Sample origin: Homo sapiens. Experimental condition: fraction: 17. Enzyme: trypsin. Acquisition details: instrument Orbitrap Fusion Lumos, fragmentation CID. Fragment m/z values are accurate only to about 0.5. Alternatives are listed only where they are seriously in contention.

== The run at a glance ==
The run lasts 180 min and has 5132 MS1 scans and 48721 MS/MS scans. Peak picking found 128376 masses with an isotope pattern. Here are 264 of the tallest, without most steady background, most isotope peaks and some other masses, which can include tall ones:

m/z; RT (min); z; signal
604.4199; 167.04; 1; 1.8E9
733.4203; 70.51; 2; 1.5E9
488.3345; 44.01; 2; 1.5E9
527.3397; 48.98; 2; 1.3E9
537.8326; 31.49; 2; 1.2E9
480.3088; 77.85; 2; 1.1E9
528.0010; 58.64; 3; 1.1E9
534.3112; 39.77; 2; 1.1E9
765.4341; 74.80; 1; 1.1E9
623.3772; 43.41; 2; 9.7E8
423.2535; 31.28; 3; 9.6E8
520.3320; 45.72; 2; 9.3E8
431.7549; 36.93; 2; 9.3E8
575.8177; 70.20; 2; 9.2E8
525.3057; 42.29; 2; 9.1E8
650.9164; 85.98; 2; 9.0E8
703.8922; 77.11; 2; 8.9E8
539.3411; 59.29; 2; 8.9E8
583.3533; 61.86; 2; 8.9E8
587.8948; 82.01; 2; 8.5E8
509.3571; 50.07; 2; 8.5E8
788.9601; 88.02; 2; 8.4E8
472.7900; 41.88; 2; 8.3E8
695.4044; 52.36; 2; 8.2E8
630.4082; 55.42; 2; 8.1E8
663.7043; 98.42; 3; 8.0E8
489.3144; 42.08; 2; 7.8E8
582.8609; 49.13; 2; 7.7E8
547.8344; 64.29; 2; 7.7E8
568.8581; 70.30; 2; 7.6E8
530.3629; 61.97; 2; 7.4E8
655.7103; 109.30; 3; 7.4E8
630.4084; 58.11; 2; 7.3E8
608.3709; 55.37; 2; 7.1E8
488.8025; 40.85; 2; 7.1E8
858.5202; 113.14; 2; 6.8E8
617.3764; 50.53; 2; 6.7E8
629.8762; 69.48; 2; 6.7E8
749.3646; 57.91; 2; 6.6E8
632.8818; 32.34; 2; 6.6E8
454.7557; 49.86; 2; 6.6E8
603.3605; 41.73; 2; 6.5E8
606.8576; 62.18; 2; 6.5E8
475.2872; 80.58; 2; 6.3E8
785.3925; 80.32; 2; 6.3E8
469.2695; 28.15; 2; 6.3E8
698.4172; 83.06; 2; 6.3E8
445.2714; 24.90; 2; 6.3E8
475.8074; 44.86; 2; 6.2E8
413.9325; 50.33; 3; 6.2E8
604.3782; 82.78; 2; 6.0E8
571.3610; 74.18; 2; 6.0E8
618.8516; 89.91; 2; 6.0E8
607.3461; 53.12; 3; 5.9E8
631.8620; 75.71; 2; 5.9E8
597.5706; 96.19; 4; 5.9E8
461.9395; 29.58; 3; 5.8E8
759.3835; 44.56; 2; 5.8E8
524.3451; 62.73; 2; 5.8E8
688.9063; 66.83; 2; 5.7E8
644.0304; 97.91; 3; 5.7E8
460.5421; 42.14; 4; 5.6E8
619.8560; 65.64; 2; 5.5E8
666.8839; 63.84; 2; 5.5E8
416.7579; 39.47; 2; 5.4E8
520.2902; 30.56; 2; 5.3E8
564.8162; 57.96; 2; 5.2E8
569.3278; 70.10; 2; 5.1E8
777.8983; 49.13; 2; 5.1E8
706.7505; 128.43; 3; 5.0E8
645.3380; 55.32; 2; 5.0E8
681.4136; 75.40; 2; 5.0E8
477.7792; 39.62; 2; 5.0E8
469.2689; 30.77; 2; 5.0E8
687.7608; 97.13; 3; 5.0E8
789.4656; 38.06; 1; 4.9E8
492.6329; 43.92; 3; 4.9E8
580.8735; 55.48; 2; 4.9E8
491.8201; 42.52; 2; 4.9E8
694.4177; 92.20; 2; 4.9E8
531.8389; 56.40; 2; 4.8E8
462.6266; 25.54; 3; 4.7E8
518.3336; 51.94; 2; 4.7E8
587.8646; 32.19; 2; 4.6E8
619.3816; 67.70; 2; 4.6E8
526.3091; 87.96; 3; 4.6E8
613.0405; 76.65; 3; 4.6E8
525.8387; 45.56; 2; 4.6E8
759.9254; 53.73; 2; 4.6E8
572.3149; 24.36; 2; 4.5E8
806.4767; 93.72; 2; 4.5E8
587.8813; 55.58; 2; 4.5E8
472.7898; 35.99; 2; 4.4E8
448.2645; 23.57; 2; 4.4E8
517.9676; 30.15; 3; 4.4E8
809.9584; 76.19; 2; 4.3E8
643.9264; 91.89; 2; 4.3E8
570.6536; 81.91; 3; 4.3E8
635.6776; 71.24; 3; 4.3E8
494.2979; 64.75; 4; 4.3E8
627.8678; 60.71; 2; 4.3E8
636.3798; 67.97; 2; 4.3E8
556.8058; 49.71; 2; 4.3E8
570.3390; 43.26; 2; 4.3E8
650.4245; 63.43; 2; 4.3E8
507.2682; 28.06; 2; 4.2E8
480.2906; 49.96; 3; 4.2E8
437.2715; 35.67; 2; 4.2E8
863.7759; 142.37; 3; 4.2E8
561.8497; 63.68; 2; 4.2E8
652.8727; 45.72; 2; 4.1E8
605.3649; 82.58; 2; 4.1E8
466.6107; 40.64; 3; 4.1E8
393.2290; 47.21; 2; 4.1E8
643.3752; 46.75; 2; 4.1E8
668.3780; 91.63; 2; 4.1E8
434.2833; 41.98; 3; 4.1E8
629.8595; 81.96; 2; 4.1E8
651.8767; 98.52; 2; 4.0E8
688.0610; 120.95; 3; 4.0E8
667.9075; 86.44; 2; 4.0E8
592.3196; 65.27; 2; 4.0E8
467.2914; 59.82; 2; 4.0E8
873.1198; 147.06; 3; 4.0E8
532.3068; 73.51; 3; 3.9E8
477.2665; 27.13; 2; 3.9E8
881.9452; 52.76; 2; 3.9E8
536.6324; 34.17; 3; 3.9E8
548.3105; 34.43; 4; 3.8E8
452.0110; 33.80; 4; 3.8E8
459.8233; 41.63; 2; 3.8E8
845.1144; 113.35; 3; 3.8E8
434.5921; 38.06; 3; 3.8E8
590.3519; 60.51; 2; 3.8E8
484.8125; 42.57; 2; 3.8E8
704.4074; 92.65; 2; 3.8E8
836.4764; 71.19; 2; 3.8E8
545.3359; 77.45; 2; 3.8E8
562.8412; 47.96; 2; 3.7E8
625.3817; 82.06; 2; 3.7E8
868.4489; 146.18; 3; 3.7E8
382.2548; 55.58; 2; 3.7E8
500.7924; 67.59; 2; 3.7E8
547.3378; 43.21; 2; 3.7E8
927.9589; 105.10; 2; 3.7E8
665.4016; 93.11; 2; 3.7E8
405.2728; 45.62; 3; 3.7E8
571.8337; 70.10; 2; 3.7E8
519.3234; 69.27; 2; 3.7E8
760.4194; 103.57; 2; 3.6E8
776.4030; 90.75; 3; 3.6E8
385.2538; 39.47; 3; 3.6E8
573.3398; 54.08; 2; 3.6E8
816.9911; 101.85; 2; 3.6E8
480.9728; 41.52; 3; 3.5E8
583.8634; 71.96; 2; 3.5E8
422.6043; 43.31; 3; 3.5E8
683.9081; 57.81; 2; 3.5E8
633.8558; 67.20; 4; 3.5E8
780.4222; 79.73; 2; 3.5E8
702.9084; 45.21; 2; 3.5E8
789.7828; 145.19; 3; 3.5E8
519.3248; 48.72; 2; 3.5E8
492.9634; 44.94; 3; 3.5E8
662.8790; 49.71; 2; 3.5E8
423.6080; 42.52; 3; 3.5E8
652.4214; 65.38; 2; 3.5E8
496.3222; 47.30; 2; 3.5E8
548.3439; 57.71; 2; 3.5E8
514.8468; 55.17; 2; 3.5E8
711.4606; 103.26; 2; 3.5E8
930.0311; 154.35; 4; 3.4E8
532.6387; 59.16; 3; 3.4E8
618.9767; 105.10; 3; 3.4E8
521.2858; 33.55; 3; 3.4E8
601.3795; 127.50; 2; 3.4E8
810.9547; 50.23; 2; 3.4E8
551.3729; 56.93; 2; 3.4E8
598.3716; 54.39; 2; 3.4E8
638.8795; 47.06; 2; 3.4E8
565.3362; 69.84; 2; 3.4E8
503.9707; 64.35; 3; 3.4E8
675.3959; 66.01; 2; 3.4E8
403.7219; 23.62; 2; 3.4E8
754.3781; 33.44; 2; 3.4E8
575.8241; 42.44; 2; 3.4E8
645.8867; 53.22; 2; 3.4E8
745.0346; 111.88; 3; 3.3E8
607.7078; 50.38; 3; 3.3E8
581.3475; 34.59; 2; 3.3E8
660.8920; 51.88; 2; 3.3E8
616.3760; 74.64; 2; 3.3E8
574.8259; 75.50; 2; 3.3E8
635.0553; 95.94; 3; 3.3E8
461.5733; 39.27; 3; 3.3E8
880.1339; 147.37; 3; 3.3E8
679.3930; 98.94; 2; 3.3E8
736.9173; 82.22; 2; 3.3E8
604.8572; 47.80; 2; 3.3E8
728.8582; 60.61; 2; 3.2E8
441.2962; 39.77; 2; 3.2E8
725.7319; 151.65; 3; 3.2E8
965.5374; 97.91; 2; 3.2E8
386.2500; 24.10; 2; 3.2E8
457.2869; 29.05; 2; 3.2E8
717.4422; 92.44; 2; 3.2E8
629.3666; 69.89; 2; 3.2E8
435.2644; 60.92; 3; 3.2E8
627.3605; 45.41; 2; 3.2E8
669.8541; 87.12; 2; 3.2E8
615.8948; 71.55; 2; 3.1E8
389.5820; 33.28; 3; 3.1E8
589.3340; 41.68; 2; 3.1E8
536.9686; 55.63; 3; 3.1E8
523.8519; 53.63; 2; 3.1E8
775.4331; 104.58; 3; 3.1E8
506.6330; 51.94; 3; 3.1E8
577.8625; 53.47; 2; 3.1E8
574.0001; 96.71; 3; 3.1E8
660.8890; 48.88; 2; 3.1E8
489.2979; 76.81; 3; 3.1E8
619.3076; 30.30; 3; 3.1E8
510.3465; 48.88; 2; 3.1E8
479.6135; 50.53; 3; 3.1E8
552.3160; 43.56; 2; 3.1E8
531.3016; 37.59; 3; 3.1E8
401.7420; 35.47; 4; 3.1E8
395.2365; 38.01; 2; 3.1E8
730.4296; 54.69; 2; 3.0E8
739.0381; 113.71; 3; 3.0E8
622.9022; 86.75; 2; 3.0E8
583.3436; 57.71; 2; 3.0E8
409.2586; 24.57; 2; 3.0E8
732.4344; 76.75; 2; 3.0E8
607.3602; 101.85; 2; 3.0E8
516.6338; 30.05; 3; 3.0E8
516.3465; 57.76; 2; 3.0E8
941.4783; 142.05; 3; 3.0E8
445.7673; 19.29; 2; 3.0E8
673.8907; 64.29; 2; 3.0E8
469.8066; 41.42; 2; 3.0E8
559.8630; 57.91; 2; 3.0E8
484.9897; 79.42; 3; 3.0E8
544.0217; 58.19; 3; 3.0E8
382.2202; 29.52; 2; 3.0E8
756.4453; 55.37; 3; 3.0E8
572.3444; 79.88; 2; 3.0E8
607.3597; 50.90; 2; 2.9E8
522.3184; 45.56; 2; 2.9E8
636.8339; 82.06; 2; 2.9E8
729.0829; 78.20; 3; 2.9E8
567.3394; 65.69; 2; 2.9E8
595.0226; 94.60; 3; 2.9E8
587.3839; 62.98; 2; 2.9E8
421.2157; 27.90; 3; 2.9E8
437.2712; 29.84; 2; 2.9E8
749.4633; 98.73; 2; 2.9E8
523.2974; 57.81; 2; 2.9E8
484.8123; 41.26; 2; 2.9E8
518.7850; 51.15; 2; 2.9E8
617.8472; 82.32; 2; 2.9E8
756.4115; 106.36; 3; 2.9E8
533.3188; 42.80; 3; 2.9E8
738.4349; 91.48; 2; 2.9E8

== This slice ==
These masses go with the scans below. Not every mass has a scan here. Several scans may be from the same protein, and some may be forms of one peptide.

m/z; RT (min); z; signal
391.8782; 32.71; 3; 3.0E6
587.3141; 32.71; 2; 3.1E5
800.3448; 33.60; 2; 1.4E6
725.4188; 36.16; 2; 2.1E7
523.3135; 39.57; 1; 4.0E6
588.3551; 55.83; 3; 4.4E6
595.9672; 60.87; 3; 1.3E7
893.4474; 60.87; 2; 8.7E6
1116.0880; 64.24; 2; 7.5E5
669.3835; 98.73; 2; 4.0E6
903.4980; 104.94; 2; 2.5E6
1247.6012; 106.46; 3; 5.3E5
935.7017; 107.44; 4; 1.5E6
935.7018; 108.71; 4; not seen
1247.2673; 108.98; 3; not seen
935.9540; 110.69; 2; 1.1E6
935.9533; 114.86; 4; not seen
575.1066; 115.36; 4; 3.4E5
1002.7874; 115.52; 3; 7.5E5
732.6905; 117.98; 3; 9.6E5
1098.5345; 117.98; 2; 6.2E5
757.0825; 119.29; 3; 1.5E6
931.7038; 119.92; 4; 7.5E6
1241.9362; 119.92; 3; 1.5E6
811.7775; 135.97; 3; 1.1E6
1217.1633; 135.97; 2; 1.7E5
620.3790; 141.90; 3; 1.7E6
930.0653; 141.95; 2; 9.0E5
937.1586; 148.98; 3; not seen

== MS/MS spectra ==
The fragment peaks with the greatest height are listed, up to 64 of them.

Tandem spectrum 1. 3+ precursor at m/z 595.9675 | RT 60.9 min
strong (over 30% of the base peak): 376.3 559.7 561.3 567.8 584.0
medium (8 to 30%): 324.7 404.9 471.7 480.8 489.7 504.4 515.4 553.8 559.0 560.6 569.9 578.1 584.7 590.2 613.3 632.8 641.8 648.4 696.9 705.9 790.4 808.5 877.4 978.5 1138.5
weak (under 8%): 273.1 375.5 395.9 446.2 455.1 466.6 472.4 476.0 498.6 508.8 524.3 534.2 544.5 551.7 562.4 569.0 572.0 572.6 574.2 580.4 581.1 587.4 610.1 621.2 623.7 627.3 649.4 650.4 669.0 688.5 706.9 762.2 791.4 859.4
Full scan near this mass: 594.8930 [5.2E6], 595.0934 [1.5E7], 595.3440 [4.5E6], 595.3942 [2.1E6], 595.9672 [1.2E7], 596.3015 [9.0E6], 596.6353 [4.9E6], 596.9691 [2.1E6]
Annotation:
376.3,y1 +K[+229.1629]
504.4,y2 +Q
561.3,y3 +G
648.4,y4 +S
324.7,y4^2+
808.5,y5 +C[+57.0215]
404.9,y5^2+
580.4,y8^2+ +YST
627.3,b3 +[+229.1629]-YSF
790.4,b4 +Y
877.4,b5 +S
978.5,b6 +T
1138.5,b7 +C[+57.0215]
569.9,b7^2+
613.3,b8^2+ +S
641.8,b9^2+ +G
705.9,b10^2+ +Q
446.2,y6-18^2+
859.4,b5-18
480.8,b6-18^2+
632.8,b9-18^2+
696.9,b10-18^2+
489.7,b6^2+ or y7-18^2+
590.2,precursor-18^3+
562.4,y3 isotope
649.4,y4 isotope
Plausible peptides:
- [+229.1629]-YSFYSTC[+57.0215]SGQK[+229.1629]	0.99
Protein: Plakophilin-1 (PKP1, Q13835)

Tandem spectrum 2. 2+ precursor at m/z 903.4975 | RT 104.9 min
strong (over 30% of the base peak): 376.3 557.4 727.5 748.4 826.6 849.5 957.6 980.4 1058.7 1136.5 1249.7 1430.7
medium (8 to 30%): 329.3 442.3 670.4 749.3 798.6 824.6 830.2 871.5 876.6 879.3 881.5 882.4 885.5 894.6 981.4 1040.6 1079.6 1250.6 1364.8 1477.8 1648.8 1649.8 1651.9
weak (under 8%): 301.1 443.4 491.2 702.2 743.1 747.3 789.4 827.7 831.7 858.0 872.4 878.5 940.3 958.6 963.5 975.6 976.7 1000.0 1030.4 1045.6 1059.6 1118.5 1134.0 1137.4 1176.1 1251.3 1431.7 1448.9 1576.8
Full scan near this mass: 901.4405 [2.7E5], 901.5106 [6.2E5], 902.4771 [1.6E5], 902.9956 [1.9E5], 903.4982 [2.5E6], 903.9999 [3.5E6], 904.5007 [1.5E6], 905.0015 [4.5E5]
Annotation:
376.3,y1 +K[+229.1629]
491.2,y2 +D
748.4,y4 +PC[+57.0215]
849.5,y5 +T
980.4,y6 +M
1079.6,y7 +V
1136.5,y8 +G
1249.7,y9 +L
1364.8,y10 +D
1477.8,y11 +I
329.3,b1 +[+229.1629]-V
442.3,b2 +I
557.4,b3 +D
670.4,b4 +L
727.5,b5 +G
826.6,b6 +V
957.6,b7 +M
1058.7,b8 +T
1430.7,b11 +PC[+57.0215]D
963.5,y6-17
1118.5,y8-18
1040.6,b8-18
301.1,a1
798.6,a6
894.6,precursor-18^2+
443.4,b2 isotope
749.3,y4 isotope
827.7,b6 isotope
958.6,b7 isotope
981.4,y6 isotope
1059.6,b8 isotope
1137.4,y8 isotope
1250.6,y9 isotope
1431.7,b11 isotope
Plausible peptides:
- [+229.1629]-VIDLGVMTPC[+57.0215]DK[+229.1629]	0.99
Protein: Methionine synthase (MTR, Q99707)

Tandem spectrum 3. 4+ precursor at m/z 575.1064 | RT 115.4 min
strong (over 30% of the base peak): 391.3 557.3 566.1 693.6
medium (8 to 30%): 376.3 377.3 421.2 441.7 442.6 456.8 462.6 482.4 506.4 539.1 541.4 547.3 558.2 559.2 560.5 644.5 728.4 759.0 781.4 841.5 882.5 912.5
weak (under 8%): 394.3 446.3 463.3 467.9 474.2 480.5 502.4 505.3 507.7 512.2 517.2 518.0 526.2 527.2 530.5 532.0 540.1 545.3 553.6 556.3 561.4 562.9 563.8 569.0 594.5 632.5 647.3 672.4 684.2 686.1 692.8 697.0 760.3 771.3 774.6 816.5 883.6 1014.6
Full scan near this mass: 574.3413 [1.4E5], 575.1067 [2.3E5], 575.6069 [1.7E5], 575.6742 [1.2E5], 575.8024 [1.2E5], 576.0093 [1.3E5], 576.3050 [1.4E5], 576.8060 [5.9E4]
Annotation:
376.3,y1 +K[+229.1629]
693.6,y8^2+
759.0,y9^2+ +M
506.4,y9^3+
474.2,b2 +[+229.1629]-ML
644.5,b4 +LG
781.4,b5 +H
391.3,b5^2+
505.3,b7^2+ +MP
446.3,a2
456.8,b6^2+ or y8-18^3+
912.5,b6 or y12^2+
Plausible peptides:
- [+229.1629]-MLLGHMPTVELLK[+229.1629]K[+229.1629]	0.99
Protein: PCI domain-containing protein 2 (PCID2, Q5JVF3)

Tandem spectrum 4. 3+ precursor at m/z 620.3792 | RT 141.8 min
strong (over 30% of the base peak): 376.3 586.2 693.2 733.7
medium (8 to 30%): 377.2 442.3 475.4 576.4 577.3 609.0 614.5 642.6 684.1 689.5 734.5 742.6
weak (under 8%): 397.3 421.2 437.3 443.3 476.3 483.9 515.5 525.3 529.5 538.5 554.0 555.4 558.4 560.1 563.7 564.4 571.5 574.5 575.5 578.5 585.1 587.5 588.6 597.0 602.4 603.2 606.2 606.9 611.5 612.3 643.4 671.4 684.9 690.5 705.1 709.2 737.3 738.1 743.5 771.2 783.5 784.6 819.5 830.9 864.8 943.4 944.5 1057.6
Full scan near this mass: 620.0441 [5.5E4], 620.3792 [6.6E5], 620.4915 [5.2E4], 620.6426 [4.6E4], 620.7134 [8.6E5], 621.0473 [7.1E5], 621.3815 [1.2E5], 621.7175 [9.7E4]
Annotation:
376.3,y1 +K[+229.1629]
475.4,y2 +V
576.4,y3 +T
689.5,y4 +L
442.3,b2 +[+229.1629]-VI
783.5,b5 +PPF
529.5,b7^2+ +C[+57.0215]N
586.2,b8^2+ +L
642.6,b9^2+ +L
693.2,b10^2+ +T
742.6,b11^2+ +V
558.4,y3-18
671.4,y4-18
684.1,b10-18^2+
733.7,b11-18^2+
614.5,precursor-18^3+
377.2,y1 isotope
443.3,b2 isotope
476.3,y2 isotope
577.3,y3 isotope
690.5,y4 isotope
784.6,b5 isotope
Plausible peptides:
- [+229.1629]-VIPPFC[+57.0215]NLLTVK[+229.1629]	0.99
Protein: Importin subunit alpha-3 (KPNA4, O00629)

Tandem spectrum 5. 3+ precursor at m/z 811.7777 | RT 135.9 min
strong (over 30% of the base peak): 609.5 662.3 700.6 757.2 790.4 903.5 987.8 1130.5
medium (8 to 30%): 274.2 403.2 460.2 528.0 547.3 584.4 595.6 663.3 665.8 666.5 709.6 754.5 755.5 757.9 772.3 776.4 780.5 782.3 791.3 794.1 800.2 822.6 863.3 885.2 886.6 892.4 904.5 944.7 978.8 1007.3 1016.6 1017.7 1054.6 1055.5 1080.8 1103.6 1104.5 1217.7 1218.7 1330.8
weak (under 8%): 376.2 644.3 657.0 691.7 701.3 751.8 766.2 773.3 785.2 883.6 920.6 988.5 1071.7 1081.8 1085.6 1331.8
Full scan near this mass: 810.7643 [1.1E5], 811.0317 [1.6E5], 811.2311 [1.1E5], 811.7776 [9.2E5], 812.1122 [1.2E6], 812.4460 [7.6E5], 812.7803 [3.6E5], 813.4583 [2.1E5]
Annotation:
274.2,y2 +VR
403.2,y3 +E
460.2,y4 +G
547.3,y5 +S
662.3,y6 +D
790.4,y7 +Q
903.5,y8 +L
1016.6,y9 +L
1103.6,y10 +S
776.4,y14^2+
584.4,b3 +[+229.1629]-QLI
754.5,b5 +GI
1054.6,b8 +QDG
528.0,b8^2+
1217.7,b9 +Y
1330.8,b10 +L
665.8,b10^2+
709.6,b11^2+ +S
766.2,b12^2+ +L
822.6,b13^2+ +L
886.6,b14^2+ +Q
987.8,b16^2+ +DS
1080.8,b18^2+ +GE
1130.5,b19^2+ +V
644.3,y6-18
772.3,y7-18
1085.6,y10-18
657.0,b10-18^2+
700.6,b11-18^2+
757.2,b12-18^2+
1007.3,b17-18^2+
1071.7,b18-18^2+
663.3,y6 isotope
755.5,b5 isotope
791.3,y7 isotope
904.5,y8 isotope
1055.5,b8 isotope
1104.5,y10 isotope
1218.7,b9 isotope
1331.8,b10 isotope
Plausible peptides:
- [+229.1629]-QLIGIQDGYLSLLQDSGEVR	0.99
Protein: Eukaryotic translation initiation factor 5A-1 (EIF5A, P63241)

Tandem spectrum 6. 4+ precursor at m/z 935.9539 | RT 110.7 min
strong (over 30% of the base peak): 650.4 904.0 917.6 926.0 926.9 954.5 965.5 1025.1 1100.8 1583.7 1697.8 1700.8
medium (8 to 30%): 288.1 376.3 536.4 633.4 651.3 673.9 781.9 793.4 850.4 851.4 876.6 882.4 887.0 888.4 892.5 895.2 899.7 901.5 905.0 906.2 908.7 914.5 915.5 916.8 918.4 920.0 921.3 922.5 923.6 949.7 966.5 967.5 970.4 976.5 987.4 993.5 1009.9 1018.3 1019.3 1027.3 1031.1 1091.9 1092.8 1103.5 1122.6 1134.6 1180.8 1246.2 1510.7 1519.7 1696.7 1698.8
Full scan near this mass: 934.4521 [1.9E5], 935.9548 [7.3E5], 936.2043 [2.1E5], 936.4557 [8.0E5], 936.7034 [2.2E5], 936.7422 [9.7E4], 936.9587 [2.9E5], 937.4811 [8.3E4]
Annotation:
376.3,y1 +K[+229.1629]
536.4,y2 +C[+57.0215]
650.4,y3 +N
850.4,y5 +SI
965.5,y6 +D
895.2,y13^2+
976.5,b13^2+
1027.3,b14^2+ +T
1180.8,b16^2+ +FC[+57.0215]
1246.2,b17^2+ +M
633.4,y3-17
876.6,b11^2+ or a4
1100.8,b15^2+ or b6
651.3,y3 isotope
851.4,y5 isotope
966.5,y6 isotope
Plausible peptides:
- [+229.1629]-TDTK[+229.1629]PVQMM[+15.9949]NMEATFC[+57.0215]MGNIDSINC[+57.0215]K[+229.1629] selected as M+1	0.30
- [+229.1629]-TDTK[+229.1629]PVQM[+15.9949]MNMEATFC[+57.0215]MGNIDSINC[+57.0215]K[+229.1629] selected as M+1	0.30
- [+229.1629]-TDTK[+229.1629]PVQMMNM[+15.9949]EATFC[+57.0215]MGNIDSINC[+57.0215]K[+229.1629] selected as M+1	0.25
The site of the modification is ambiguous.
Protein: Serpin B5 (SERPINB5, P36952)

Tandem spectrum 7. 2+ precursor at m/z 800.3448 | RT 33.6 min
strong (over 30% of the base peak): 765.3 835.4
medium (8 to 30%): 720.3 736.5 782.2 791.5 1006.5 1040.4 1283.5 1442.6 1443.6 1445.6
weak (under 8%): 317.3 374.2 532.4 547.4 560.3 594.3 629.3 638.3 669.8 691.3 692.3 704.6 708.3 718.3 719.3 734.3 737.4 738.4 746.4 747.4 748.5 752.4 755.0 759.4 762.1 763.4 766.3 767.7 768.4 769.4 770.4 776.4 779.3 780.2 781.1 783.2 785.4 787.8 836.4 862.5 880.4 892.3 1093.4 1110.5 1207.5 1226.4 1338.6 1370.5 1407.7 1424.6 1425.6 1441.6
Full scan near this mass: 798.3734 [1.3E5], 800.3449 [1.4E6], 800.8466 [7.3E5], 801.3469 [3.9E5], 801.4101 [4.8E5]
Annotation:
594.3,y5
708.3,y6 +N
765.3,y7 +G
880.4,y8 +D
1040.4,y9 +C[+57.0215]
1226.4,y10 +W
1283.5,y11 +G
317.3,b1 +[+229.1629]-S
374.2,b2 +G
560.3,b3 +W
720.3,b4 +C[+57.0215]
835.4,b5 +D
892.3,b6 +G
1006.5,b7 +N
1093.4,b8 +S
1207.5,b9 +N
1338.6,b10 +M
1425.6,b11 +S
691.3,y6-17
747.4,y7-18
862.5,y8-18
1407.7,b11-18
532.4,a3
692.3,a4
791.5,precursor-18^2+
766.3,y7 isotope
836.4,b5 isotope
Plausible peptides:
- [+229.1629]-SGWC[+57.0215]DGNSNMSR	0.99
Protein: Plakophilin-1 (PKP1, Q13835)

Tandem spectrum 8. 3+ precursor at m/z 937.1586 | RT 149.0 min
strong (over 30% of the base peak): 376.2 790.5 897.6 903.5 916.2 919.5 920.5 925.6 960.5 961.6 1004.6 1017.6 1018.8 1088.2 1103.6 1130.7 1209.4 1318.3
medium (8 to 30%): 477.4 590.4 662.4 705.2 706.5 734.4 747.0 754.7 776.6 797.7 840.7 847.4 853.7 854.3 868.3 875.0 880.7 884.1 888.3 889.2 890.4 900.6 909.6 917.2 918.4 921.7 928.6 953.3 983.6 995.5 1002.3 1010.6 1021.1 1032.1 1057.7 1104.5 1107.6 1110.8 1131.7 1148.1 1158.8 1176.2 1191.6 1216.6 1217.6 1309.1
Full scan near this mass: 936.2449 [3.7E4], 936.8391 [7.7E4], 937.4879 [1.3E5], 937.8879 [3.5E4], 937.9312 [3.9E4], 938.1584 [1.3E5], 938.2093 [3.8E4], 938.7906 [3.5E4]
Relative to scan 5, this peptide measures about 376.14 Da heavier. Recurring here: that scan's y6, y7, y8, y10 and y14^2+. Shifted by that mass, divided by the ion's charge: scan 5's b3 to 960.5 (b6 here), b5 to 1130.7 (b8 here), b11^2+ to 897.6 (b14^2+ here), b13^2+ to 1010.6 (b16^2+ here), b19^2+ to 1318.3 (b22^2+ here).
Annotation:
662.4,y6
790.5,y7 +Q
903.5,y8 +L
1103.6,y10 +SL
1216.6,y11 +L
776.6,y14^2+ +DGY
840.7,y15^2+ +Q
925.6,y17^2+ +GI
734.4,b4
847.4,b5 +L
960.5,b6 +I
1017.6,b7 +G
1130.7,b8 +I
797.7,b12^2+
897.6,b14^2+ +LS
1010.6,b16^2+ +LL
1318.3,b22^2+
1309.1,b22-18^2+
961.6,b6 isotope
1104.5,y10 isotope
1131.7,b8 isotope
1217.6,y11 isotope
Plausible peptides:
- [+229.1629]-NDFQLIGIQDGYLSLLQDSGEVR	0.99
Protein: Eukaryotic translation initiation factor 5A-1 (EIF5A, P63241)

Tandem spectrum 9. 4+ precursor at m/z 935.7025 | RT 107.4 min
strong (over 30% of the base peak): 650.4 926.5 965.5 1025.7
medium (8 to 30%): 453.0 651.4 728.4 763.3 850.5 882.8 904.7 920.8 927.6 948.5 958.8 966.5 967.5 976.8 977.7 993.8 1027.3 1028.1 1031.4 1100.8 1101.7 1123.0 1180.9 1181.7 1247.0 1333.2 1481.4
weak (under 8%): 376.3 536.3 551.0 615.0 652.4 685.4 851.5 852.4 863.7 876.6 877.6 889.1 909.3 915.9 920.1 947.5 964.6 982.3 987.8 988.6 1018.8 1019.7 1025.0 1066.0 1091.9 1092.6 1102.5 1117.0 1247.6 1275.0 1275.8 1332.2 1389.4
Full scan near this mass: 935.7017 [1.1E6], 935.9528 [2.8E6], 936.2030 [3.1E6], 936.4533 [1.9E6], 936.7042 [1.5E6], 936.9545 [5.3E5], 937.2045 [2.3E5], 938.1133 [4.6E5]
Annotation:
376.3,y1 +K[+229.1629]
536.3,y2 +C[+57.0215]
650.4,y3 +N
763.3,y4 +I
850.5,y5 +S
965.5,y6 +D
904.7,b4
453.0,b4^2+
551.0,b6^2+ +PV
615.0,b7^2+ +Q
976.8,b13^2+
1027.3,b14^2+ +T
1180.9,b16^2+ +FC[+57.0215]
1275.0,b18^2+ +MG
947.5,y6-18
948.5,y6-17
1247.6,y19-18^2+
1100.8,b6 or b15^2+
651.4,y3 isotope
851.5,y5 isotope
966.5,y6 isotope
Plausible peptides:
- [+229.1629]-TDTK[+229.1629]PVQMMNM[+15.9949]EATFC[+57.0215]MGNIDSINC[+57.0215]K[+229.1629]	0.30
- [+229.1629]-TDTK[+229.1629]PVQMM[+15.9949]NMEATFC[+57.0215]MGNIDSINC[+57.0215]K[+229.1629]	0.30
- [+229.1629]-TDTK[+229.1629]PVQM[+15.9949]MNMEATFC[+57.0215]MGNIDSINC[+57.0215]K[+229.1629]	0.25
- [+229.1629]-TDTK[+229.1629]PVQMMNMEATFC[+57.0215]M[+15.9949]GNIDSINC[+57.0215]K[+229.1629]	0.10
The site of the modification is ambiguous.
Protein: Serpin B5 (SERPINB5, P36952)

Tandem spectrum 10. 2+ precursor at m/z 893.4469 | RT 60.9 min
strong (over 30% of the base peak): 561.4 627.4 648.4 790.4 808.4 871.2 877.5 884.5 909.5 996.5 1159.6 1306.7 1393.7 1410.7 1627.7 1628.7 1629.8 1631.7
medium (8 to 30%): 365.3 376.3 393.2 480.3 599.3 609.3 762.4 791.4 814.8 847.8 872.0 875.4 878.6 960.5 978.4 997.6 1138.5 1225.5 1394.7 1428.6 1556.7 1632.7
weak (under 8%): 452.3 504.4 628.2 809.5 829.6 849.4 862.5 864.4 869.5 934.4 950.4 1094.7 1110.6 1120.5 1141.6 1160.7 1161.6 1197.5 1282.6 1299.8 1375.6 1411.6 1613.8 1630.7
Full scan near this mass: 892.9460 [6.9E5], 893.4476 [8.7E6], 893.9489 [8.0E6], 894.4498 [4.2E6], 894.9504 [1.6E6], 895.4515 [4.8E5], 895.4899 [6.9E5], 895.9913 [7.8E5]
Same neutral mass as scan 1, in a different charge state and at about the same time. The peaks in common include that scan's b5, b6, b7, y1, y2, y3, y4 and y5.
Annotation:
376.3,y1 +K[+229.1629]
504.4,y2 +Q
561.4,y3 +G
648.4,y4 +S
808.4,y5 +C[+57.0215]
909.5,y6 +T
996.5,y7 +S
1159.6,y8 +Y
1306.7,y9 +F
1393.7,y10 +S
393.2,b1 +[+229.1629]-Y
480.3,b2 +S
627.4,b3 +F
790.4,b4 +Y
877.5,b5 +S
978.4,b6 +T
1138.5,b7 +C[+57.0215]
1225.5,b8 +S
1282.6,b9 +G
1410.7,b10 +Q
1141.6,y8-18
1375.6,y10-18
609.3,b3-18
960.5,b6-18
1120.5,b7-18
365.3,a1
452.3,a2
599.3,a3
762.4,a4
849.4,a5
950.4,a6
1197.5,a8
884.5,precursor-18^2+
791.4,b4 isotope
809.5,y5 isotope
878.6,b5 isotope
997.6,y7 isotope
1160.7,y8 isotope
1394.7,y10 isotope
1411.6,b10 isotope
Plausible peptides:
- [+229.1629]-YSFYSTC[+57.0215]SGQK[+229.1629]	0.99
Protein: Plakophilin-1 (PKP1, Q13835)

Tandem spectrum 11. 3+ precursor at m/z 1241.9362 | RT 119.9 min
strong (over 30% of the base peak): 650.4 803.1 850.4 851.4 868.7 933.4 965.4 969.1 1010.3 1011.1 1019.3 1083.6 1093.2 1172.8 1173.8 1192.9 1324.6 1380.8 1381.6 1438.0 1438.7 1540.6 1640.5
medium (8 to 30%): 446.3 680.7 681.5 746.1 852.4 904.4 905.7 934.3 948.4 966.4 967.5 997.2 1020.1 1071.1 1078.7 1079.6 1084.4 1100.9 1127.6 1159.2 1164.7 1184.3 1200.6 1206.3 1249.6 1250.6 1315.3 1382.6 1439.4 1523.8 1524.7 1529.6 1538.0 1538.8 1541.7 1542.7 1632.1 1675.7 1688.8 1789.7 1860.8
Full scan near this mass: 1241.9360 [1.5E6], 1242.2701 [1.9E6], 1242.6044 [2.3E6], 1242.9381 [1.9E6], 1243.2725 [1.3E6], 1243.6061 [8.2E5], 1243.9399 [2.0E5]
Annotation:
650.4,y3 +NC[+57.0215]K[+229.1629]
850.4,y5 +SI
965.4,y6 +D
1078.7,y7 +I
1249.6,y9 +GN
1380.8,y10 +M
1540.6,y11 +C[+57.0215]
446.3,b2 +[+229.1629]-TD
904.4,b4 +TK[+229.1629]
1100.9,b6 +PV
680.7,b8^2+ +QM
746.1,b9^2+ +M
803.1,b10^2+ +N
868.7,b11^2+ +M
933.4,b12^2+ +E
1019.3,b14^2+ +AT
1172.8,b16^2+ +FC[+57.0215]
1438.0,b21^2+
1538.0,b23^2+ +SI
948.4,y6-17
1083.6,b15-18^2+ or b6-17
851.4,y5 isotope
966.4,y6 isotope
1250.6,y9 isotope
1381.6,y10 isotope
1541.7,y11 isotope
Plausible peptides:
- [+229.1629]-TDTK[+229.1629]PVQMMNMEATFC[+57.0215]MGNIDSINC[+57.0215]K[+229.1629]	0.99
Protein: Serpin B5 (SERPINB5, P36952)

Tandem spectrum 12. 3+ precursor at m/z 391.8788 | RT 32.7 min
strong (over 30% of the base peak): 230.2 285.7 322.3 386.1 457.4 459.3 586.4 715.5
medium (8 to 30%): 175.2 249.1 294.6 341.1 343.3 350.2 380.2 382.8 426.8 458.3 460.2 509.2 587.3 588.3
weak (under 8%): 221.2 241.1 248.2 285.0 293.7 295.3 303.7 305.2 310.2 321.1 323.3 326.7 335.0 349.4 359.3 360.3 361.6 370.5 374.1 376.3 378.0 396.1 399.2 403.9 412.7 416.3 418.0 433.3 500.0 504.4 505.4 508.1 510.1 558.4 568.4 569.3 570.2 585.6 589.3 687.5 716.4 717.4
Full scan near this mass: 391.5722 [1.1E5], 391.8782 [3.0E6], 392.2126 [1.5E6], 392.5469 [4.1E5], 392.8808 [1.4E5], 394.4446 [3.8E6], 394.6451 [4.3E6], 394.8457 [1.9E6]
Annotation:
175.2,y1 +R
322.3,y2 +F
459.3,y3 +H
230.2,y3^2+
588.3,y4 +E
294.6,y4^2+
359.3,y5^2+ +E
416.3,y6^2+ +N
343.3,b1 +[+229.1629]-L
457.4,b2 +N
586.4,b3 +E
715.5,b4 +E
426.8,b5^2+ +H
350.2,y5-18^2+
568.4,b3-18
569.3,b3-17
558.4,a3
386.1,precursor-18^3+
458.3,b2 isotope
460.2,y3 isotope
587.3,b3 isotope
589.3,y4 isotope
716.4,b4 isotope
Plausible peptides:
- [+229.1629]-LNEEHFR	0.99
Protein: Methionine synthase (MTR, Q99707)

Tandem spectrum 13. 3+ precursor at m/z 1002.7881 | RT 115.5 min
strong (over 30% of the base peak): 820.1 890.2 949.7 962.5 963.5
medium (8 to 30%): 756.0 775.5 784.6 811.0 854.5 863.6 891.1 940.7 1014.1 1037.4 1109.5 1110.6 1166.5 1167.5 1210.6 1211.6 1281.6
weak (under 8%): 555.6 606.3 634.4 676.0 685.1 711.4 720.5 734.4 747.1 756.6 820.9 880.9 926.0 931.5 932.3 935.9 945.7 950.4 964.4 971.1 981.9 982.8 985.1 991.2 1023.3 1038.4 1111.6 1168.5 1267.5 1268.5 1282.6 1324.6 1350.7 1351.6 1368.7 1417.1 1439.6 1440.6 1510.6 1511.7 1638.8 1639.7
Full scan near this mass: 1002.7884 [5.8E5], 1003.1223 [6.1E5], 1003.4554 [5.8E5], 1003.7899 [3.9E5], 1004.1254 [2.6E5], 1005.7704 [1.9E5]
Annotation:
606.3,y5
734.4,y6 +Q
962.5,y8 +PM
1109.5,y9 +F
1210.6,y10 +T
1281.6,y11 +A
1368.7,y12 +S
1037.4,b7
1166.5,b8 +E
1267.5,b9 +T
1324.6,b10 +G
1510.6,b12 +DA
756.0,b12^2+
1638.8,b14 +GA
820.1,b14^2+
863.6,b15^2+ +S
949.7,b17^2+ +AT
1350.7,y12-18
811.0,b14-18^2+
854.5,b15-18^2+
940.7,b17-18^2+
1014.1,b18-18^2+
784.6,y15^2+ or b13^2+
890.2,b16-18^2+ or b6
963.5,y8 isotope
1038.4,b7 isotope
1110.6,y9 isotope
1167.5,b8 isotope
1211.6,y10 isotope
1282.6,y11 isotope
1511.7,b12 isotope
1639.7,b14 isotope
Plausible peptides:
- [+229.1629]-MADDLDFETGDAGASATFPMQC[+57.0215]SALR	0.99
Protein: Eukaryotic translation initiation factor 5A-1 (EIF5A, P63241) (or a close relative)

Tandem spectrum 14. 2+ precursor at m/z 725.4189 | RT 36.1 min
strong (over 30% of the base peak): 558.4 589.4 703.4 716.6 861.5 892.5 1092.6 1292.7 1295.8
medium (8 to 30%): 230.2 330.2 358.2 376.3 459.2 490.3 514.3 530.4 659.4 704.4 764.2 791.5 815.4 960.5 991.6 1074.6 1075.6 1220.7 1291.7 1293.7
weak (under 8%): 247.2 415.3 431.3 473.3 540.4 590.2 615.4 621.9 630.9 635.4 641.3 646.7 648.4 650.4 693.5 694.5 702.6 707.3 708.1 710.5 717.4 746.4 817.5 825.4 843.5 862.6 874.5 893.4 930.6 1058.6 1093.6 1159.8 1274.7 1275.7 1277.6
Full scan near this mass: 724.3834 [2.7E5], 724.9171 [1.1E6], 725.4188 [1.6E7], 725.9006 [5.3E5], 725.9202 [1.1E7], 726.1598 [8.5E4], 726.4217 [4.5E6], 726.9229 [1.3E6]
Annotation:
376.3,y1 +K[+229.1629]
490.3,y2 +N
589.4,y3 +V
704.4,y4 +D
791.5,y5 +S
892.5,y6 +T
991.6,y7 +V
1092.6,y8 +T
358.2,b1 +[+229.1629]-Q
459.2,b2 +T
558.4,b3 +V
659.4,b4 +T
746.4,b5 +S
861.5,b6 +D
960.5,b7 +V
1074.6,b8 +N
473.3,y2-17
874.5,y6-18
540.4,b3-18
641.3,b4-18
843.5,b6-18
330.2,a1
431.3,a2
530.4,a3
716.6,precursor-18^2+
590.2,y3 isotope
862.6,b6 isotope
893.4,y6 isotope
1093.6,y8 isotope
Plausible peptides:
- [+229.1629]-QTVTSDVNK[+229.1629]	0.99
Protein: Serpin B5 (SERPINB5, P36952)

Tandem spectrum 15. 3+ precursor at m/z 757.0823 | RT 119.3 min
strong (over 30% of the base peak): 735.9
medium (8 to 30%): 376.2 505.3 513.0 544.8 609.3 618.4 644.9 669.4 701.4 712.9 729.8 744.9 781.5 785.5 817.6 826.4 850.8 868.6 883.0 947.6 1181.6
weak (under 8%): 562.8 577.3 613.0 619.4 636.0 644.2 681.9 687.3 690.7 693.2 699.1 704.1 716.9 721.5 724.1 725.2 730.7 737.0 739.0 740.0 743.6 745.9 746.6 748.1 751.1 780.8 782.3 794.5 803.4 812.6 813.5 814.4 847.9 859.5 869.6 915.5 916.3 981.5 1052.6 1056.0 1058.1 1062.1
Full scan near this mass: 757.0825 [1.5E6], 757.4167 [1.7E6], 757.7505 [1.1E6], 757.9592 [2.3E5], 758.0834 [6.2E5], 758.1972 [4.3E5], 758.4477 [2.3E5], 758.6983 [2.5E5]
Annotation:
376.2,y1 +K[+229.1629]
505.3,y2 +E
618.4,y3 +L
781.5,y4 +Y
868.6,y5 +S
981.5,y6 +L
1052.6,y7 +A
1181.6,y8 +E
544.8,b7^2+
609.3,b8^2+ +E
644.9,b9^2+ +A
701.4,b10^2+ +L
744.9,b11^2+ +S
826.4,b12^2+ +Y
883.0,b13^2+ +L
947.6,b14^2+ +E
735.9,b11-18^2+
817.6,b12-18^2+
619.4,y3 isotope
782.3,y4 isotope
869.6,y5 isotope
Plausible peptides:
- [+229.1629]-RLPVM[+15.9949]MDEALSYLEK[+229.1629]	0.80
- [+229.1629]-RLPVMM[+15.9949]DEALSYLEK[+229.1629]	0.20
The site of the modification is ambiguous.
Protein: Dolichyl-phosphate beta-glucosyltransferase (ALG5, Q9Y673)

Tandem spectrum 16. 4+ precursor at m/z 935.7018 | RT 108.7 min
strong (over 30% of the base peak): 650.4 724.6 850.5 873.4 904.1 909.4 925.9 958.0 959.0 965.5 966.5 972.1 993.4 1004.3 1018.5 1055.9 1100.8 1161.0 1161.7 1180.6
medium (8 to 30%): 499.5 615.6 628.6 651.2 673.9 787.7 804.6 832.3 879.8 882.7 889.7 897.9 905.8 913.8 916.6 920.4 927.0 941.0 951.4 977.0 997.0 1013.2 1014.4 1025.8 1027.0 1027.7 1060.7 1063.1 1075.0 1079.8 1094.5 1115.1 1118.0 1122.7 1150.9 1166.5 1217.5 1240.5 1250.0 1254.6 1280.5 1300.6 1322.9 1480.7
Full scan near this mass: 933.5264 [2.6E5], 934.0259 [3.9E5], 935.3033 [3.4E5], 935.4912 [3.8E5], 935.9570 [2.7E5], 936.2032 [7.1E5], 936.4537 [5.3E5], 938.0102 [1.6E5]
Annotation:
650.4,y3 +NC[+57.0215]K[+229.1629]
850.5,y5 +SI
965.5,y6 +D
1060.7,y16^2+
941.0,b12^2+
1180.6,b16^2+
1100.8,b6 or b15^2+
Plausible peptides:
- [+229.1629]-TDTK[+229.1629]PVQMM[+15.9949]NMEATFC[+57.0215]MGNIDSINC[+57.0215]K[+229.1629]	0.35
- [+229.1629]-TDTK[+229.1629]PVQM[+15.9949]MNMEATFC[+57.0215]MGNIDSINC[+57.0215]K[+229.1629]	0.30
- [+229.1629]-TDTK[+229.1629]PVQMMNM[+15.9949]EATFC[+57.0215]MGNIDSINC[+57.0215]K[+229.1629]	0.25
The site of the modification is ambiguous.
Protein: Serpin B5 (SERPINB5, P36952)

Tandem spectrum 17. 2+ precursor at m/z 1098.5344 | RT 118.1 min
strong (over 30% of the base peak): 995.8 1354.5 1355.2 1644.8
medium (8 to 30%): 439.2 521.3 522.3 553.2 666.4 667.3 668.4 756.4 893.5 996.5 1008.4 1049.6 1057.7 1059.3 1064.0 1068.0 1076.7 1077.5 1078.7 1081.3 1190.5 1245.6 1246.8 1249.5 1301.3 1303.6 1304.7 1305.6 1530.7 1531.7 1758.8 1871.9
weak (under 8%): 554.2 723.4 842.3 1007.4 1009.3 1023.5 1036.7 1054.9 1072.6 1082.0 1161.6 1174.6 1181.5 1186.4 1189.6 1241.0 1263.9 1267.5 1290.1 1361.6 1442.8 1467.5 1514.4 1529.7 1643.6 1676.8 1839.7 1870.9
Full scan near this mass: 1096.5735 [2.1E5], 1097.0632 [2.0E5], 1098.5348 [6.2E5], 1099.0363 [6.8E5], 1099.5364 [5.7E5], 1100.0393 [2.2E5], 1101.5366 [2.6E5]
Annotation:
439.2,y3 +LC[+47.9847]R
553.2,y4 +N
666.4,y5 +I
893.5,y7 +NI
1007.4,y8 +N
1267.5,y10 +M[+15.9949]L
1354.5,y11 +S
521.3,b2 +[+229.1629]-QY
668.4,b3 +F
842.3,b5 +SS
1076.7,b7 +SM[+15.9949]
1189.6,b8 +L
1303.6,b9 +N
1530.7,b11 +NI
1643.6,b12 +I
1870.9,b14 +NL
1059.3,b7-17
1161.6,a8
554.2,y4 isotope
667.3,y5 isotope
1304.7,b9 isotope
Plausible peptides:
- [+229.1629]-QYFSSSM[+15.9949]LNNIINLC[+47.9847]R	0.85
Protein: Plakophilin-1 (PKP1, Q13835)

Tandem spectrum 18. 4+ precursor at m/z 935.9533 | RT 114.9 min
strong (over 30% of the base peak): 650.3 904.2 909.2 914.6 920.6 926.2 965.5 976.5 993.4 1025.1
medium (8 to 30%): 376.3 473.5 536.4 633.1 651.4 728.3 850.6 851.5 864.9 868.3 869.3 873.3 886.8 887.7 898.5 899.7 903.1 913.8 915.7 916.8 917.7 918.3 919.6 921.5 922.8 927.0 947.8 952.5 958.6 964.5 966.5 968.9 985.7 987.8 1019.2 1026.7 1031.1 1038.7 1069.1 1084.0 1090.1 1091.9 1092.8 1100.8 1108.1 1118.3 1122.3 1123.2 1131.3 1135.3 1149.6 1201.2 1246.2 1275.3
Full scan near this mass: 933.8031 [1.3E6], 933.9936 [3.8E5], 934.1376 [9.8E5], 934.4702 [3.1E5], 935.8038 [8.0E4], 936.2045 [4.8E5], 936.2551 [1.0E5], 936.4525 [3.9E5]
Annotation:
376.3,y1 +K[+229.1629]
536.4,y2 +C[+57.0215]
650.3,y3 +N
850.6,y5 +SI
965.5,y6 +D
903.1,y13^2+
1100.8,b6
1019.2,b14^2+
1246.2,b17^2+ +FC[+57.0215]M[+15.9949]
651.4,y3 isotope
966.5,y6 isotope
Plausible peptides:
- [+229.1629]-TDTK[+229.1629]PVQMMNMEATFC[+57.0215]M[+15.9949]GNIDSINC[+57.0215]K[+229.1629] selected as M+1	0.30
- [+229.1629]-TDTK[+229.1629]PVQMM[+15.9949]NMEATFC[+57.0215]MGNIDSINC[+57.0215]K[+229.1629] selected as M+1	0.20
- [+229.1629]-TDTK[+229.1629]PVQM[+15.9949]MNMEATFC[+57.0215]MGNIDSINC[+57.0215]K[+229.1629] selected as M+1	0.20
- [+229.1629]-TDTK[+229.1629]PVQMMNM[+15.9949]EATFC[+57.0215]MGNIDSINC[+57.0215]K[+229.1629] selected as M+1	0.20
The site of the modification is ambiguous.
Protein: Serpin B5 (SERPINB5, P36952)

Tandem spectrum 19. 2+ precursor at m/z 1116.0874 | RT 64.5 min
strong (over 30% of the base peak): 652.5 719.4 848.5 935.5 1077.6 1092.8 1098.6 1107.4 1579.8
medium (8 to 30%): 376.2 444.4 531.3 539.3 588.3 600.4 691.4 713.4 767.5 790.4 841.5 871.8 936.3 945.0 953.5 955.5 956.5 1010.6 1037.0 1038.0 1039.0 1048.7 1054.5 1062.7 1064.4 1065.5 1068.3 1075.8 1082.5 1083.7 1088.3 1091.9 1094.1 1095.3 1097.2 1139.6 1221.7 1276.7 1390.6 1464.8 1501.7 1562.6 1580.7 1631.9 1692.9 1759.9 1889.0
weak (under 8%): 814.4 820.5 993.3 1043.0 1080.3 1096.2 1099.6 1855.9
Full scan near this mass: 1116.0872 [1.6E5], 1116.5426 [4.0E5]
Annotation:
376.2,y1 +K[+229.1629]
539.3,y2 +Y
652.5,y3 +I
767.5,y4 +D
1010.6,y6 +NE
1139.6,y7 +E
1276.7,y8 +H
1390.6,y9 +N
1631.9,y11 +LQ
1759.9,y12 +Q
1889.0,y13 +E
945.0,y13^2+
600.4,b3 +[+229.1629]-IEQ
713.4,b4 +L
841.5,b5 +Q
955.5,b6 +N
1092.8,b7 +H
1221.7,b8 +E
1464.8,b10 +NE
1579.8,b11 +D
790.4,b11^2+
1692.9,b12 +I
1855.9,b13 +Y
1501.7,y10-17
444.4,a2
1107.4,precursor-18^2+
956.5,b6 isotope
1580.7,b11 isotope
Plausible peptides:
- [+229.1629]-IEQLQNHENEDIYK[+229.1629]	0.99
Protein: Importin subunit alpha-3 (KPNA4, O00629)

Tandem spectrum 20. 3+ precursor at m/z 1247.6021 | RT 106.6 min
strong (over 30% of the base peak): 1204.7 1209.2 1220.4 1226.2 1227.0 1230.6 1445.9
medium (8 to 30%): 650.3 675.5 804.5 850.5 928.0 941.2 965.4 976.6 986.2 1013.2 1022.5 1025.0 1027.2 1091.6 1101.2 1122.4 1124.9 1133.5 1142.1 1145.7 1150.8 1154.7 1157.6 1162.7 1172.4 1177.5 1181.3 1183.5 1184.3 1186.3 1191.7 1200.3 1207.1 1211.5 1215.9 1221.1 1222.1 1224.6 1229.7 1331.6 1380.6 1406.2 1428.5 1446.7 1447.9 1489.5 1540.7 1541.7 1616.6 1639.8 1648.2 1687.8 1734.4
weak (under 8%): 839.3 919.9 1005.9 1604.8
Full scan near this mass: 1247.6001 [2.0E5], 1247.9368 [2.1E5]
Annotation:
650.3,y3 +NC[+57.0215]K[+229.1629]
850.5,y5 +SI
965.4,y6 +D
1380.6,y10
1540.7,y11 +C[+57.0215]
1687.8,y12 +F
1648.2,y24^2+
1604.8,b10
941.2,b12^2+ +M[+15.9949]E
976.6,b13^2+ +A
1027.2,b14^2+ +T
1331.6,b19^2+
1445.9,b21^2+ +ID
1091.6,b15-18^2+
1541.7,y11 isotope
Plausible peptides:
- [+229.1629]-TDTK[+229.1629]PVQMMNM[+15.9949]EATFC[+57.0215]MGNIDSINC[+57.0215]K[+229.1629] selected as M+1	0.45
- [+229.1629]-TDTK[+229.1629]PVQM[+15.9949]MNMEATFC[+57.0215]MGNIDSINC[+57.0215]K[+229.1629] selected as M+1	0.20
- [+229.1629]-TDTK[+229.1629]PVQMM[+15.9949]NMEATFC[+57.0215]MGNIDSINC[+57.0215]K[+229.1629] selected as M+1	0.20
The site of the modification is ambiguous.
Protein: Serpin B5 (SERPINB5, P36952)

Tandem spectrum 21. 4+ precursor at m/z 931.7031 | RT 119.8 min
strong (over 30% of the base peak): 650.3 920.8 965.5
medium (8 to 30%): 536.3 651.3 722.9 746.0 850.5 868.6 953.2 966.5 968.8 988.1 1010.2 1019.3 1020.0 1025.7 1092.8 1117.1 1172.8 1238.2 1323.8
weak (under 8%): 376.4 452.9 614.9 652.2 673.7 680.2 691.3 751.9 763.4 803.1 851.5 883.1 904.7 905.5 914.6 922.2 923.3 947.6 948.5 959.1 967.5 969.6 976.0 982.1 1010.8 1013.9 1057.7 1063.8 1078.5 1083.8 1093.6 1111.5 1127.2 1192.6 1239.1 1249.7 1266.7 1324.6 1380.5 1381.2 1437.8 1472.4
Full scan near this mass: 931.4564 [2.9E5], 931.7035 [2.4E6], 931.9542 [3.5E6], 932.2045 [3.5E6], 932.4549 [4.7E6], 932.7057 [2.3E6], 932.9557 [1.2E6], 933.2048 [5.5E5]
The same neutral mass as scan 11, in a different charge state and at about the same time. Recurring here: that scan's b14^2+, b16^2+, b21^2+, y3, y5, y6, y7 and y9.
Annotation:
376.4,y1 +K[+229.1629]
536.3,y2 +C[+57.0215]
650.3,y3 +N
763.4,y4 +I
850.5,y5 +S
965.5,y6 +D
1078.5,y7 +I
1192.6,y8 +N
1249.7,y9 +G
904.7,b4
452.9,b4^2+
614.9,b7^2+ +PVQ
746.0,b9^2+ +MM
803.1,b10^2+ +N
868.6,b11^2+ +M
968.8,b13^2+ +EA
1019.3,b14^2+ +T
1092.8,b15^2+ +F
1172.8,b16^2+ +C[+57.0215]
1238.2,b17^2+ +M
1266.7,b18^2+ +G
1323.8,b19^2+ +N
1437.8,b21^2+ +ID
947.6,y6-18
1010.2,b14-18^2+
651.3,y3 isotope
851.5,y5 isotope
905.5,b4 isotope
966.5,y6 isotope
Plausible peptides:
- [+229.1629]-TDTK[+229.1629]PVQMMNMEATFC[+57.0215]MGNIDSINC[+57.0215]K[+229.1629]	0.99
Protein: Serpin B5 (SERPINB5, P36952)

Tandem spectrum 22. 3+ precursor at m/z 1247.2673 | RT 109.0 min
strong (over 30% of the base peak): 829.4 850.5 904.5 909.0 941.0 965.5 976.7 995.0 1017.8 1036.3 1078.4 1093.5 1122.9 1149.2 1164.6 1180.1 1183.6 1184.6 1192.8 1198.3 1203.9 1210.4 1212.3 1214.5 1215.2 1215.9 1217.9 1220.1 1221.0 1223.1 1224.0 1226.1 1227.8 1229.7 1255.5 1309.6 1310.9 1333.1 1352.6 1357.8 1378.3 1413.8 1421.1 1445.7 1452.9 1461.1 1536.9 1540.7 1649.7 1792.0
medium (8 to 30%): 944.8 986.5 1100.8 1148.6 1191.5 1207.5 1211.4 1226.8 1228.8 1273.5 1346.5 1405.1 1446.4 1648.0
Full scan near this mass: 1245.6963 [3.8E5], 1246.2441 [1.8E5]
Annotation:
850.5,y5
965.5,y6 +D
1078.4,y7 +I
1192.8,y8 +N
1540.7,y11 +C[+57.0215]MG
995.0,y15^2+
1648.0,y24^2+
904.5,b4
941.0,b12^2+
976.7,b13^2+ +A
1445.7,b21^2+
1100.8,b15^2+ or b6
Plausible peptides:
- [+229.1629]-TDTK[+229.1629]PVQMM[+15.9949]NMEATFC[+57.0215]MGNIDSINC[+57.0215]K[+229.1629]	0.35
- [+229.1629]-TDTK[+229.1629]PVQM[+15.9949]MNMEATFC[+57.0215]MGNIDSINC[+57.0215]K[+229.1629]	0.30
- [+229.1629]-TDTK[+229.1629]PVQMMNM[+15.9949]EATFC[+57.0215]MGNIDSINC[+57.0215]K[+229.1629]	0.30
The site of the modification is ambiguous.
Protein: Serpin B5 (SERPINB5, P36952)

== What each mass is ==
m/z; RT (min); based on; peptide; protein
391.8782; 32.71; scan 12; [+229.1629]-LNEEHFR; MTR
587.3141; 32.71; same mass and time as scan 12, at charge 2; [+229.1629]-LNEEHFR; MTR
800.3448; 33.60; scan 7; [+229.1629]-SGWC[+57.0215]DGNSNMSR; PKP1
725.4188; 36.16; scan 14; [+229.1629]-QTVTSDVNK[+229.1629]; SERPINB5
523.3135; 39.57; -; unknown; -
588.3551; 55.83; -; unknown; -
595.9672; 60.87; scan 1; [+229.1629]-YSFYSTC[+57.0215]SGQK[+229.1629]; PKP1
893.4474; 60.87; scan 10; [+229.1629]-YSFYSTC[+57.0215]SGQK[+229.1629]; PKP1
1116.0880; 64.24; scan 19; [+229.1629]-IEQLQNHENEDIYK[+229.1629]; KPNA4
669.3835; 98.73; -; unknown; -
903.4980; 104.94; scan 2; [+229.1629]-VIDLGVMTPC[+57.0215]DK[+229.1629]; MTR
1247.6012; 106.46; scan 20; [+229.1629]-TDTK[+229.1629]PVQMMNM[+15.9949]EATFC[+57.0215]MGNIDSINC[+57.0215]K[+229.1629] selected as M+1 (site uncertain); SERPINB5
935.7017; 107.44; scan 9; [+229.1629]-TDTK[+229.1629]PVQMMNM[+15.9949]EATFC[+57.0215]MGNIDSINC[+57.0215]K[+229.1629] (site uncertain); SERPINB5
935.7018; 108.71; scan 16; [+229.1629]-TDTK[+229.1629]PVQMM[+15.9949]NMEATFC[+57.0215]MGNIDSINC[+57.0215]K[+229.1629] (site uncertain); SERPINB5
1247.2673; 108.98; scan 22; [+229.1629]-TDTK[+229.1629]PVQMM[+15.9949]NMEATFC[+57.0215]MGNIDSINC[+57.0215]K[+229.1629] (site uncertain); SERPINB5
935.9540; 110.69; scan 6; [+229.1629]-TDTK[+229.1629]PVQMM[+15.9949]NMEATFC[+57.0215]MGNIDSINC[+57.0215]K[+229.1629] selected as M+1 (site uncertain); SERPINB5
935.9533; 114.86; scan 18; [+229.1629]-TDTK[+229.1629]PVQMMNMEATFC[+57.0215]M[+15.9949]GNIDSINC[+57.0215]K[+229.1629] selected as M+1 (site uncertain); SERPINB5
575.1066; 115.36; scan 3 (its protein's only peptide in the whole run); [+229.1629]-MLLGHMPTVELLK[+229.1629]K[+229.1629]; PCID2 (rests on one peptide)
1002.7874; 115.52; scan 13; [+229.1629]-MADDLDFETGDAGASATFPMQC[+57.0215]SALR; EIF5A (or a close relative)
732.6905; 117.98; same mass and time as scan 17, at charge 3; [+229.1629]-QYFSSSM[+15.9949]LNNIINLC[+47.9847]R; PKP1
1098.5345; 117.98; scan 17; [+229.1629]-QYFSSSM[+15.9949]LNNIINLC[+47.9847]R; PKP1
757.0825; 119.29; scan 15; [+229.1629]-RLPVM[+15.9949]MDEALSYLEK[+229.1629] (site uncertain); ALG5
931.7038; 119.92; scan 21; [+229.1629]-TDTK[+229.1629]PVQMMNMEATFC[+57.0215]MGNIDSINC[+57.0215]K[+229.1629]; SERPINB5
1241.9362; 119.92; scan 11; [+229.1629]-TDTK[+229.1629]PVQMMNMEATFC[+57.0215]MGNIDSINC[+57.0215]K[+229.1629]; SERPINB5
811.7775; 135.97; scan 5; [+229.1629]-QLIGIQDGYLSLLQDSGEVR; EIF5A
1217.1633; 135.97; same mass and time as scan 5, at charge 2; [+229.1629]-QLIGIQDGYLSLLQDSGEVR; EIF5A
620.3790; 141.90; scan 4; [+229.1629]-VIPPFC[+57.0215]NLLTVK[+229.1629]; KPNA4
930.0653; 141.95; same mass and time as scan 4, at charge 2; [+229.1629]-VIPPFC[+57.0215]NLLTVK[+229.1629]; KPNA4
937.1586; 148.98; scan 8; [+229.1629]-NDFQLIGIQDGYLSLLQDSGEVR; EIF5A

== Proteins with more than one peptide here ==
- Scans 1, 7, 10 and 17: 3 peptides of Plakophilin-1 (PKP1, Q13835). These scans cover residues 184-194, 384-395 and 678-693 of its 747 residues.
- Scans 2 and 12: 2 peptides of Methionine synthase (MTR, Q99707). These scans cover residues 46-52 and 803-814 of its 1265 residues.
- Scans 4 and 19: 2 peptides of Importin subunit alpha-3 (KPNA4, O00629). These scans cover residues 412-423 and 462-475 of its 521 residues.
- Scans 5, 8 and 13: 3 peptides of Eukaryotic translation initiation factor 5A-1 (EIF5A, P63241). These scans cover residues 1-26 and 87-109 of its 154 residues. 1 of the peptides could also come from a close relative.
- Scans 6, 9, 11, 14, 16, 18, 20, 21 and 22: 2 peptides of Serpin B5 (SERPINB5, P36952). These scans cover residues 71-79 and 190-215 of its 375 residues.